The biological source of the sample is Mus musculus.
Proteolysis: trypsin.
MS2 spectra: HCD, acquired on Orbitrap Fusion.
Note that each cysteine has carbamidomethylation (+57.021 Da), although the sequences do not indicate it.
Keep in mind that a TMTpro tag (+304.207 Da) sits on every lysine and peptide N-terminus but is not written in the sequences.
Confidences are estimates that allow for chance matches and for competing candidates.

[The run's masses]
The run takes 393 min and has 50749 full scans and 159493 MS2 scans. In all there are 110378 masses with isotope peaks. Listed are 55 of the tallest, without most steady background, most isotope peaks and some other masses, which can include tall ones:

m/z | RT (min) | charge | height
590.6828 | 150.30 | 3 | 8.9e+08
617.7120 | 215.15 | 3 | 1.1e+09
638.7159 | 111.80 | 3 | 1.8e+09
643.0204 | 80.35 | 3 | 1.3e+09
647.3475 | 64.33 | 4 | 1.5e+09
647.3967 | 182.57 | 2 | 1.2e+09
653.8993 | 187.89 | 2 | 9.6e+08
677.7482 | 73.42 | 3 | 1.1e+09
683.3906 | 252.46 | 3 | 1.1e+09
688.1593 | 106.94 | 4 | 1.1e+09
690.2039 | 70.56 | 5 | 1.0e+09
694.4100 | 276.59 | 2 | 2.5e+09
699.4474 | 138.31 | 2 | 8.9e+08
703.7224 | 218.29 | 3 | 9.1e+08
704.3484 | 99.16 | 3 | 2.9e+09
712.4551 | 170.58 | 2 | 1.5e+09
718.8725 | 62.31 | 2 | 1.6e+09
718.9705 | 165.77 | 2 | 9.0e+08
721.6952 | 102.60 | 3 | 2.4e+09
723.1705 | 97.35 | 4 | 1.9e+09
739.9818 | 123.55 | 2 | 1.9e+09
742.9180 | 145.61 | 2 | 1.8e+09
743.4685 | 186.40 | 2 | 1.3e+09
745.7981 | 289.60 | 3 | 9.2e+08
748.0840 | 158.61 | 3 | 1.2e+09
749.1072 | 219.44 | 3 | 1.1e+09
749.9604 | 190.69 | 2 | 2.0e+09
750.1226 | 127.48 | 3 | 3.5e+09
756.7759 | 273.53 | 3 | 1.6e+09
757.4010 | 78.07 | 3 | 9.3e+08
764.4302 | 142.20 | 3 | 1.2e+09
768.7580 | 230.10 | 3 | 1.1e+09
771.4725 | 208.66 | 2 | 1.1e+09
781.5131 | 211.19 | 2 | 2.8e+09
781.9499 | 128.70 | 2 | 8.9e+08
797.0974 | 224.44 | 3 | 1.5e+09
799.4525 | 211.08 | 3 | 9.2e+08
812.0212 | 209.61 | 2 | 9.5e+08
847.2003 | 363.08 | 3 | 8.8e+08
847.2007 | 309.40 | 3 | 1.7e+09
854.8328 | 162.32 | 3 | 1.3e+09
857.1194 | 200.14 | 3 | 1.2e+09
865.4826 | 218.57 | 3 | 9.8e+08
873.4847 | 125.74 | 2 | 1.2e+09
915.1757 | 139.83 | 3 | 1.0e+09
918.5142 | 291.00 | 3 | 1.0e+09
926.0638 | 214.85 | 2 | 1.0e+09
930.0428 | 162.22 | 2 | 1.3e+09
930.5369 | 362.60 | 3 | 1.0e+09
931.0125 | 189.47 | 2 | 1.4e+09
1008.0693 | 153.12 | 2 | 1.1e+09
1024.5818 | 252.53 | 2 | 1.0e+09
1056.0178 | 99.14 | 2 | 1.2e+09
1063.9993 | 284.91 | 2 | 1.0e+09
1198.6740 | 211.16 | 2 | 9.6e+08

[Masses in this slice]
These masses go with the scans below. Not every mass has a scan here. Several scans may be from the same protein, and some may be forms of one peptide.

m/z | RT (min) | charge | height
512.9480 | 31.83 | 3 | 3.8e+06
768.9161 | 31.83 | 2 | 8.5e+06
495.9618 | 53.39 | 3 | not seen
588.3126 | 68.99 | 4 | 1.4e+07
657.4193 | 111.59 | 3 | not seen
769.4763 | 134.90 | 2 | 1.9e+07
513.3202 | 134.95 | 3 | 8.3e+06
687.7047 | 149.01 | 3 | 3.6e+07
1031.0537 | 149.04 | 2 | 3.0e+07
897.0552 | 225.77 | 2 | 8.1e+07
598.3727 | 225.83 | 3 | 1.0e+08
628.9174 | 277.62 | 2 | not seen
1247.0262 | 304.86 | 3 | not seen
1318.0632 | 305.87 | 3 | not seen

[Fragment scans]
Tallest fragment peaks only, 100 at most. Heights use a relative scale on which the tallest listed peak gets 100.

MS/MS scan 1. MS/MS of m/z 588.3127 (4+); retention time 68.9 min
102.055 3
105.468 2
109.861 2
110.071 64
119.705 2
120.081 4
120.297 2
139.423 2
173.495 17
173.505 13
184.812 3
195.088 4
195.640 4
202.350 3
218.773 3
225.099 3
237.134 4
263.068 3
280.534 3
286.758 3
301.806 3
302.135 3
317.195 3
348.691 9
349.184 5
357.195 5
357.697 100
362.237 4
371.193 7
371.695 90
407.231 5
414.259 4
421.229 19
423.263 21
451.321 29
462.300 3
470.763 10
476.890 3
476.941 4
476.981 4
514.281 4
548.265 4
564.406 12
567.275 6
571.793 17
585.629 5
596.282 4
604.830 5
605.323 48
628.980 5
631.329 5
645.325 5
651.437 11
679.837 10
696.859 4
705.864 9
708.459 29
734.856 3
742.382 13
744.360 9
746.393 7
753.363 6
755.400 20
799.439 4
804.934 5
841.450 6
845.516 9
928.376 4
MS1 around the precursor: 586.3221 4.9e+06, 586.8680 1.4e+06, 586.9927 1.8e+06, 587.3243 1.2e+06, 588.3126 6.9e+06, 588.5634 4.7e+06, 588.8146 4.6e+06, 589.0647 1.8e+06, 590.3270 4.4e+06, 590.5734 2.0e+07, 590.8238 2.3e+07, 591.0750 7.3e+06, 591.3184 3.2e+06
Ions assigned: y1 +K at 451.321, y2 +L at 564.406, y3 +S at 651.437, y4 +G at 708.459, y5 +H at 845.516, y5++ at 423.263, y8++ +FSE at 604.830, y10++ +SD at 705.864, y11++ +V at 755.400, y12++ +V at 804.934, b1 +G at 362.237, b3 +QD at 605.323, b4 +H at 742.382, b4++ at 371.695, b5 +V at 841.450, b5++ at 421.229, b6++ +V at 470.763, b7++ +S at 514.281, b8++ +D at 571.793, b9++ +F at 645.325, b11++ +SE at 753.363, b12+++ +H at 548.265, b13+++ +G at 567.275, b14+++ +S at 596.282, y5-H2O++ at 414.259, y10-H2O++ at 696.859, y11-H2O++ at 746.393, b10-H2O++ at 679.837, b11-H2O++ at 744.360, a2 at 462.300, int(HG) at 195.088, int(HV) at 237.134, int(VSD) at 302.135, imm(E) at 102.055, imm(H) at 110.071, imm(F) at 120.081
Match: GQDHVVSDFSEHGSLK
Certainty: very strong, 99%
Close rivals: nothing close
Protein: Delta-1-pyrroline-5-carboxylate synthase (Aldh18a1, Q9Z110)

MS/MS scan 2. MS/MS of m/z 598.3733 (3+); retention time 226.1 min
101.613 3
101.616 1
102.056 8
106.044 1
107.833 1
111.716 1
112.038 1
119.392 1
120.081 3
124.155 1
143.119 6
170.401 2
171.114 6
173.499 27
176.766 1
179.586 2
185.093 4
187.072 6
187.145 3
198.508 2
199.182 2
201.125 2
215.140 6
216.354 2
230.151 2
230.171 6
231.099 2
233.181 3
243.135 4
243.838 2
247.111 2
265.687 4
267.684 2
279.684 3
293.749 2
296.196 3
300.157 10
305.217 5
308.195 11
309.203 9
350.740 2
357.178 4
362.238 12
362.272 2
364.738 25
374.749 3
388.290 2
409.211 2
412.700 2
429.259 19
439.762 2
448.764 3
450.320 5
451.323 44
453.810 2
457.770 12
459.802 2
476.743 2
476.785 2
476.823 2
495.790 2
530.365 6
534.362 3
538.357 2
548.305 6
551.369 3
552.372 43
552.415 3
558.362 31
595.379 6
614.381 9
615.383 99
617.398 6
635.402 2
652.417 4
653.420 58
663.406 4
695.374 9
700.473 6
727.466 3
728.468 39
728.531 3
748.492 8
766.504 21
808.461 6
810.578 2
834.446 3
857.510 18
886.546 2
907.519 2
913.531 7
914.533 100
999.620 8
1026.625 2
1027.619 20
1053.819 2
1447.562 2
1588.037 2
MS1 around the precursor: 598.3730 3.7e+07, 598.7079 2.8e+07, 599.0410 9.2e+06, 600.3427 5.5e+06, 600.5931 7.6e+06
Ions assigned: y1 +K at 451.323, y2 +T at 552.372, y3 +T at 653.420, y4 +L at 766.504, b1 +G at 362.238, b3 +PV at 558.362, b4 +G at 615.383, b5 +L at 728.468, b6 +E at 857.510, b7 +G at 914.533, b8 +L at 1027.619, y2-H2O at 534.362, y2-H2O++ at 267.684, y4-H2O at 748.492, y4-H2O++ at 374.749, y6-H2O++ at 459.802, a3 at 530.365, a5 at 700.473, a8 at 999.620, int(GL-CO) at 143.119, int(GL) at 171.114, int(EG) at 187.072, int(LT-CO) at 187.145, int(LT) at 215.140, int(LE) at 243.135, int(GLE) at 300.157, int(GLEG) at 357.178, imm(E) at 102.056, whole tag at 305.217
Match: GPVGLEGLLTTK
Certainty: very strong, 99%
Close rivals: nothing close
Protein: Delta-1-pyrroline-5-carboxylate synthase (Aldh18a1, Q9Z110)

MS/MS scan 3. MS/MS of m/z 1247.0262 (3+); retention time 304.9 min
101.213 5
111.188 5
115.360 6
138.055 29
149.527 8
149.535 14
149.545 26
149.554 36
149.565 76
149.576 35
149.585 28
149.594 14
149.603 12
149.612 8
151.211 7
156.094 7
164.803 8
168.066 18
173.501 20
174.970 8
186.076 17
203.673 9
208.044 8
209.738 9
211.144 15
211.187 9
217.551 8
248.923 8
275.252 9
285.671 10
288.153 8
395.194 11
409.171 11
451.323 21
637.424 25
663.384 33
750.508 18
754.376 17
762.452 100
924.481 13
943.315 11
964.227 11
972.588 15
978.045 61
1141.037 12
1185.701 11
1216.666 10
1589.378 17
Ions assigned: y1 +K at 451.323, y3 +SV at 637.424, y4 +I at 750.508, y16++ at 978.045, b3 +MNI at 663.384, b4 +V at 762.452, b6 +PI at 972.588, b8 +VN at 1185.701, int(PPAE) at 395.194
Match: MNIVPIVNTNDAVVPPAEPNSDLQGVISVK
Certainty: strong, 90%
Close rivals: nothing close
Protein: a variant or close relative of Delta-1-pyrroline-5-carboxylate synthase (Aldh18a1, Q9Z110)

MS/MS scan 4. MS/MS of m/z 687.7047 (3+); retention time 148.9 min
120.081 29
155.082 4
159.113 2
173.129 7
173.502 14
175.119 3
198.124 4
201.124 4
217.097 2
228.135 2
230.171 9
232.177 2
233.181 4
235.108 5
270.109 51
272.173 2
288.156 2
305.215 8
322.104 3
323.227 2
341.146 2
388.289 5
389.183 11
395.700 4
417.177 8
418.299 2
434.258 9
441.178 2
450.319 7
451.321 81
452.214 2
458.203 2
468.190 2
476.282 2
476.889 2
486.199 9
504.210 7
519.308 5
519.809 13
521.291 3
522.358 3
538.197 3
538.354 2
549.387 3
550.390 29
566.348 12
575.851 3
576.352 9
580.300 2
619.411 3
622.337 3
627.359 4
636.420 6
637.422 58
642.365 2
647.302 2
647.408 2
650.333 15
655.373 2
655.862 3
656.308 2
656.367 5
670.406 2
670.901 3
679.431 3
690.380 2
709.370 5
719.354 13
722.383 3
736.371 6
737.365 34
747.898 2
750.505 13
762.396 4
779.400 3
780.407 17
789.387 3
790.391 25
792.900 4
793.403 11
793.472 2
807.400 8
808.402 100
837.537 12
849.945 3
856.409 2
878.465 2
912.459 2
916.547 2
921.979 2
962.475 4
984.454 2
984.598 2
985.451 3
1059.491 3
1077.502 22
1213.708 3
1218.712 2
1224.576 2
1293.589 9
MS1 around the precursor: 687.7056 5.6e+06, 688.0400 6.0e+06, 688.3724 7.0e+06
Ions assigned: y1 +K at 451.321, y2 +V at 550.390, y3 +S at 637.422, y4 +L at 750.505, y5 +S at 837.537, y9++ at 627.359, b1 +E at 434.258, b2 +S at 521.291, b3 +E at 650.333, b4 +S at 737.365, b5 +A at 808.402, b7 +PG at 962.475, b8 +D at 1077.502, b9 +F at 1224.576, y3-H2O at 619.411, y12-NH3++ at 762.396, b4-H2O at 719.354, b5-H2O at 790.391, b8-H2O at 1059.491, b10-H2O at 1293.589, a3 at 622.337, a4 at 709.370, a5 at 780.407, int(PG) at 155.082, int(SL-CO) at 173.129, int(SL) at 201.124, int(FS-H2O) at 217.097, int(FS) at 235.108, int(PGD) at 270.109, int(SLS) at 288.156, int(APGD) at 341.146, int(PGDF) at 417.177, int(PGDFS) at 504.210, imm(F) at 120.081, whole tag at 305.215
Match: ESESAPGDFSLSVK
Certainty: very strong, 99%
Close rivals: nothing close
Protein: Growth factor receptor-bound protein 2 (Grb2, Q60631)

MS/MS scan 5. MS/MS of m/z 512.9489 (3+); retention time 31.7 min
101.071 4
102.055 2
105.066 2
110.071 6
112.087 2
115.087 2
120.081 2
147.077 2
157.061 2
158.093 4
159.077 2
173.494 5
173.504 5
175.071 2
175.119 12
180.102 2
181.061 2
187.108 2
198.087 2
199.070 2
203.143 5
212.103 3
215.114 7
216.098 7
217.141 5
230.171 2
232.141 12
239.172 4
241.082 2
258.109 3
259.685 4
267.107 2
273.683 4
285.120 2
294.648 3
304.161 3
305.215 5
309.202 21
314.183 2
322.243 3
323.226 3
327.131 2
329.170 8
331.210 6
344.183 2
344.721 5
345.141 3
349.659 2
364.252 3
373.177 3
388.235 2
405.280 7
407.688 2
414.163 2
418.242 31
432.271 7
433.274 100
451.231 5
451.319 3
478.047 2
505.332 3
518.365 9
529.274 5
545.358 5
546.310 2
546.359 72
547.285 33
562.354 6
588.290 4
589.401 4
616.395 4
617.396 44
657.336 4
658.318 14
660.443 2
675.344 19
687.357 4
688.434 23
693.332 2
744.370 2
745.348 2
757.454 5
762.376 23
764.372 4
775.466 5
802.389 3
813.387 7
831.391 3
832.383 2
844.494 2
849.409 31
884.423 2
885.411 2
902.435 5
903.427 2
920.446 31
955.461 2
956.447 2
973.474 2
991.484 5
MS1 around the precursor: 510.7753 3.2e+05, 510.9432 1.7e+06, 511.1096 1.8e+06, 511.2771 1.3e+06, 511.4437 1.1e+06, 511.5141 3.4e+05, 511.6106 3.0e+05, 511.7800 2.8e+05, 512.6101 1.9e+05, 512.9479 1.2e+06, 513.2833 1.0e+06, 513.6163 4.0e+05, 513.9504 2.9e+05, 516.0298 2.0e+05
Ions assigned: y1 +R at 175.119, y2 +G at 232.141, y3 +V at 331.210, y4 +S at 418.242, y5 +E at 547.285, y6 +Q at 675.344, y7 +S at 762.376, y8 +S at 849.409, y9 +A at 920.446, y10 +A at 991.484, b1 +Q at 433.274, b2 +I at 546.359, b3 +A at 617.396, b4 +A at 688.434, b5 +S at 775.466, y1-NH3 at 158.093, y2-NH3 at 215.114, y3-NH3 at 314.183, y5-H2O at 529.274, y6-H2O at 657.336, y6-NH3 at 658.318, y6-H2O++ at 329.170, y7-H2O at 744.370, y7-NH3 at 745.348, y7-NH3++ at 373.177, y8-H2O at 831.391, y8-NH3 at 832.383, y9-H2O at 902.435, y9-NH3 at 903.427, y10-H2O at 973.474, b5-H2O at 757.454, b6-H2O at 844.494, a1 at 405.280, a2 at 518.365, a3 at 589.401, a4 at 660.443, int(SS-CO) at 147.077, int(SS-H2O) at 157.061, int(AS) at 159.077, int(SS) at 175.071, int(SV) at 187.108, int(SQ-H2O) at 198.087, int(SQ) at 216.098, int(QE) at 258.109, int(SQE-H2O) at 327.131, int(SQE) at 345.141, imm(Q) at 101.071, imm(E) at 102.055, imm(R-NH3) at 112.087, whole tag at 305.215
Match: QIAASSQESVGR
Certainty: very strong, 99%
Close rivals: nothing close
Protein: Delta-1-pyrroline-5-carboxylate synthase (Aldh18a1, Q9Z110)

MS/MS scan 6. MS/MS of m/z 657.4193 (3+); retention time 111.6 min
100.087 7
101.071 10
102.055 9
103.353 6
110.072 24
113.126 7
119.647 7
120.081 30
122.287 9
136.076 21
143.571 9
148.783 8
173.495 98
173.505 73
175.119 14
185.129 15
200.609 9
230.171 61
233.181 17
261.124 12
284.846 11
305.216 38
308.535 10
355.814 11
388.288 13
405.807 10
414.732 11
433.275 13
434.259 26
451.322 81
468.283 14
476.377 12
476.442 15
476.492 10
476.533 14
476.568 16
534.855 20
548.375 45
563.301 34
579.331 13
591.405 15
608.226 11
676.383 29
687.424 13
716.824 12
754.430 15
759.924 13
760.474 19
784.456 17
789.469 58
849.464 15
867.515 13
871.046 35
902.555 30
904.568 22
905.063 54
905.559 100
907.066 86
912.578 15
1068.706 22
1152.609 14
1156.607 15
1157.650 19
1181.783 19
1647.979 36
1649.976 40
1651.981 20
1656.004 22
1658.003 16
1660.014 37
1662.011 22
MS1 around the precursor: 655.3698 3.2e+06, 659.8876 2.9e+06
Ions assigned: y1 +K at 451.322, y4 +ANK at 1068.706, y4++ at 534.855, y5 +L at 1181.783, b1 +E at 434.259, b2 +E at 563.301, b3 +I at 676.383, b4 +L at 789.469, b5 +L at 902.555, b8++ +ANK at 760.474, imm(E) at 102.055, whole tag at 305.216
Match: EEILLANKK
Certainty: very strong, 99%
Close rivals: nothing close
Protein: Delta-1-pyrroline-5-carboxylate synthase (Aldh18a1, Q9Z110)

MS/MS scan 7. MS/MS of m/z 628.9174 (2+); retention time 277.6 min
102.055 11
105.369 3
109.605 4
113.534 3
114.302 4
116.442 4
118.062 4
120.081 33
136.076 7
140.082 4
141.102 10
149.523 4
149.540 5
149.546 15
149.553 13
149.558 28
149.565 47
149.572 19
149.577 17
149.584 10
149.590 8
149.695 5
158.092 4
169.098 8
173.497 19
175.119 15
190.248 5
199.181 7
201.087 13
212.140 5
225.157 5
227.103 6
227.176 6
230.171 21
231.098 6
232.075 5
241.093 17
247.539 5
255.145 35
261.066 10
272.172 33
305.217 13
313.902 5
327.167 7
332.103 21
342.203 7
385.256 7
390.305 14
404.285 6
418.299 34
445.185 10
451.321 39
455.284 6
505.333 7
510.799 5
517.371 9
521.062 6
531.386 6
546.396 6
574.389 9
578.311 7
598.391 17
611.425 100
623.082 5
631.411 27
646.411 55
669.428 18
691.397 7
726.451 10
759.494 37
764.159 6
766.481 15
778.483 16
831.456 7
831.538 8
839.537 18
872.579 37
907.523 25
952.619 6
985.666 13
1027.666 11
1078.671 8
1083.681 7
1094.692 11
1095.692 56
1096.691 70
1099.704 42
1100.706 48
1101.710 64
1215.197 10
Ions assigned: y1 +R at 175.119, y2 +P at 272.172, y3 +I at 385.256, y5 +LI at 611.425, y6 +D at 726.451, y7 +I at 839.537, b1 +I at 418.299, b2 +I at 531.386, b3 +D at 646.411, b4 +L at 759.494, b5 +I at 872.579, b6 +I at 985.666, y1-NH3 at 158.092, y2-NH3 at 255.145, a1 at 390.305, int(IDL) at 342.203, int(IDLI) at 455.284, whole tag at 305.217
Match: IIDLIIPR
Certainty: very strong, 99%
Close rivals: nothing close
Protein: Delta-1-pyrroline-5-carboxylate synthase (Aldh18a1, Q9Z110)

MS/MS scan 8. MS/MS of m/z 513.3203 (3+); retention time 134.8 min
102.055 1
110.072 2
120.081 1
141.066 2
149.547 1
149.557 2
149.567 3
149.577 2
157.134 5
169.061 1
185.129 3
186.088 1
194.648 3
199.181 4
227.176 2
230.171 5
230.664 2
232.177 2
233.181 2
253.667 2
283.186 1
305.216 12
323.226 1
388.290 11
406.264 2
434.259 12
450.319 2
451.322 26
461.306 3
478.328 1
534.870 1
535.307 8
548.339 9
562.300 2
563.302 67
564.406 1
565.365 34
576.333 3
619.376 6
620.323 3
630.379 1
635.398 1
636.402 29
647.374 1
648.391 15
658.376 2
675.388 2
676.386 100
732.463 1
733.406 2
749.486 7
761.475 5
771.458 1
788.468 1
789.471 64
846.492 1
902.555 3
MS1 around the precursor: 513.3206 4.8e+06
Relative to scan 6, this peptide measures about 432.30 Da lighter. Recurring here: that scan's b1, b2, b3, b4, b5 and y1. Moved by the same mass: scan 6's y4 to 636.402 (y3 here), y5 to 749.486 (y4 here).
Ions assigned: y1 +K at 451.322, y2 +N at 565.365, y2++ at 283.186, y3 +A at 636.402, y4 +L at 749.486, b1 +E at 434.259, b2 +E at 563.302, b3 +I at 676.386, b4 +L at 789.471, b5 +L at 902.555, y2-NH3 at 548.339, y3-NH3 at 619.376, y4-NH3 at 732.463, b3-H2O at 658.376, b4-H2O at 771.458, a1 at 406.264, a2 at 535.307, a3 at 648.391, a4 at 761.475, int(LA-CO) at 157.134, int(LA) at 185.129, int(AN) at 186.088, int(IL-CO) at 199.181, int(IL) at 227.176, imm(E) at 102.055, whole tag at 305.216
Match: EEILLANK
Certainty: very strong, 99%
Close rivals: nothing close
Protein: Delta-1-pyrroline-5-carboxylate synthase (Aldh18a1, Q9Z110)

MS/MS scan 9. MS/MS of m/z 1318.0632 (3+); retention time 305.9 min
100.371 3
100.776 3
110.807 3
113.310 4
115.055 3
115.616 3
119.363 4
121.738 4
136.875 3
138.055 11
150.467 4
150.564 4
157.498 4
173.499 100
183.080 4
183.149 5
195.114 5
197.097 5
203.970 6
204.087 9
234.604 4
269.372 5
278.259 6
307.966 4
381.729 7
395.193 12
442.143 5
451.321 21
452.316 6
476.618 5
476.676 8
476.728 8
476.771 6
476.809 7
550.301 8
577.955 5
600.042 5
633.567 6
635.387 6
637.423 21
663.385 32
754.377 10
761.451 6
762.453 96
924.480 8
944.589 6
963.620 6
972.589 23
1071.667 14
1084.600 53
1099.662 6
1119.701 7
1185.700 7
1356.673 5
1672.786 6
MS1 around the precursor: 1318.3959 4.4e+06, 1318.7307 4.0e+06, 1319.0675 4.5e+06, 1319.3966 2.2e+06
Ions assigned: y1 +K at 451.321, y3 +SV at 637.423, y6 +NVI at 963.620, y8 +GV at 1119.701, y18++ at 1084.600, b2 +MN at 550.301, b3 +I at 663.385, b4 +V at 762.453, b6 +PI at 972.589, b7 +V at 1071.667, b8 +N at 1185.700, a3 at 635.387, a6 at 944.589, int(PP) at 195.114, int(PPAE) at 395.193
Match: MNIVPIVNTNDAVVPPAEPNSDLQGVNVISVK
Certainty: strong, 90%
Close rivals: nothing close
Protein: Delta-1-pyrroline-5-carboxylate synthase (Aldh18a1, Q9Z110)

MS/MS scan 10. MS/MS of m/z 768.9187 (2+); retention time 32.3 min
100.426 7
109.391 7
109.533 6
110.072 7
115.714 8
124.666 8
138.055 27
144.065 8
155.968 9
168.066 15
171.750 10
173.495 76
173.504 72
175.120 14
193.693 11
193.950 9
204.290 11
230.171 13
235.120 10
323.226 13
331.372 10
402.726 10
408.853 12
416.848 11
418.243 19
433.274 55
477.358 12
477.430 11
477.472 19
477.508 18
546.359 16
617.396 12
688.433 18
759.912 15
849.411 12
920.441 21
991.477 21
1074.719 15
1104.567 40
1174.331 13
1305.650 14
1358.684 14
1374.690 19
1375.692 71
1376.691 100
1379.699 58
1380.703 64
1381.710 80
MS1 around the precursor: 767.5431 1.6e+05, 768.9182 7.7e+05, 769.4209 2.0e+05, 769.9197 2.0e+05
Same neutral mass as scan 5, at another charge. Recurring here: that scan's b2, b3, b4, y1, y4, y8, y9 and y10.
Ions assigned: y1 +R at 175.120, y4 +SVG at 418.243, y8 at 849.411, y9 +A at 920.441, y10 +A at 991.477, y11 +I at 1104.567, b1 +Q at 433.274, b2 +I at 546.359, b3 +A at 617.396, b4 +A at 688.433, parent-H2O++ at 759.912
Match: QIAASSQESVGR
Certainty: very strong, 99%
Close rivals: nothing close
Protein: Delta-1-pyrroline-5-carboxylate synthase (Aldh18a1, Q9Z110)

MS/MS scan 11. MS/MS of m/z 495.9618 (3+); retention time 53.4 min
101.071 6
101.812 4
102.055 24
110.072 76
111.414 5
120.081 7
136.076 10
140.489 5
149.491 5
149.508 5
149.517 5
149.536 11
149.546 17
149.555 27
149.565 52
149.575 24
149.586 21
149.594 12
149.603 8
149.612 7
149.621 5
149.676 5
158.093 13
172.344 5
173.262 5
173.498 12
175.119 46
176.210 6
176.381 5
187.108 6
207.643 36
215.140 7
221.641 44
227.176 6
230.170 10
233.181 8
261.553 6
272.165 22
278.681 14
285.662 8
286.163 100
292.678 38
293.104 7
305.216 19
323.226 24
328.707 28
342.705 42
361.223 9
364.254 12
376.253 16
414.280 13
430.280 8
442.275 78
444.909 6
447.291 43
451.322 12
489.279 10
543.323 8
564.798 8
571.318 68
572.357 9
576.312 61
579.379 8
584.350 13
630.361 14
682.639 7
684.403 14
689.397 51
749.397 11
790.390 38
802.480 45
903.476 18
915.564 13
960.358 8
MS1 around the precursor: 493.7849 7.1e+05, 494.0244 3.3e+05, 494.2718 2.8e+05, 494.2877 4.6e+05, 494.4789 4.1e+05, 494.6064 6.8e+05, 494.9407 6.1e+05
Ions assigned: y1 +R at 175.119, y3 +SV at 361.223, y4 +Q at 489.279, y5 +S at 576.312, y6 +L at 689.397, y7 +L at 802.480, y8 +I at 915.564, b1 +H at 442.275, b1++ at 221.641, b2 +E at 571.318, b2++ at 286.163, b3 +I at 684.403, b3++ at 342.705, y1-NH3 at 158.093, a1 at 414.280, a2 at 543.323, int(SV) at 187.108, int(IL) at 227.176, imm(Q) at 101.071, imm(E) at 102.055, imm(H) at 110.072, whole tag at 305.216
Match: HEILLSQSVR
Certainty: very strong, 99%
Close rivals: nothing close
Protein: Delta-1-pyrroline-5-carboxylate synthase (Aldh18a1, Q9Z110)
Probable co-eluting peptide: AAHLCAEAALR (3+, m/z 496.28): y4 at 430.280, b2 at 447.291, b3 at 584.350, y6 at 630.361, y7 at 790.390, y8 at 903.476

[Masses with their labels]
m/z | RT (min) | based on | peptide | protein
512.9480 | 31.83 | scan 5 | QIAASSQESVGR | Aldh18a1
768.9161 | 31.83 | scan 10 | QIAASSQESVGR | Aldh18a1
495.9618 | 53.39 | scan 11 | HEILLSQSVR | Aldh18a1
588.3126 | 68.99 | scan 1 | GQDHVVSDFSEHGSLK | Aldh18a1
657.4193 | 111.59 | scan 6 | EEILLANKK | Aldh18a1
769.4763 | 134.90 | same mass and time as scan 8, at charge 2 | EEILLANK | Aldh18a1
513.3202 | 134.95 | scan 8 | EEILLANK | Aldh18a1
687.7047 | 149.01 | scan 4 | ESESAPGDFSLSVK | Grb2
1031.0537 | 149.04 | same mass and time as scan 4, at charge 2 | ESESAPGDFSLSVK | Grb2
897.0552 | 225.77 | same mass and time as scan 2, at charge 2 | GPVGLEGLLTTK | Aldh18a1
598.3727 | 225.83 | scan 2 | GPVGLEGLLTTK | Aldh18a1
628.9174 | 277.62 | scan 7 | IIDLIIPR | Aldh18a1
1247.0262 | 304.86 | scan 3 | MNIVPIVNTNDAVVPPAEPNSDLQGVISVK | a variant or close relative of Aldh18a1
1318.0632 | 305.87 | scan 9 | MNIVPIVNTNDAVVPPAEPNSDLQGVNVISVK | Aldh18a1

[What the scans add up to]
- Scans 1, 2, 3, 5, 6, 7, 8, 9, 10 and 11: 9 peptides of Delta-1-pyrroline-5-carboxylate synthase (Aldh18a1, Q9Z110) or of its close relatives.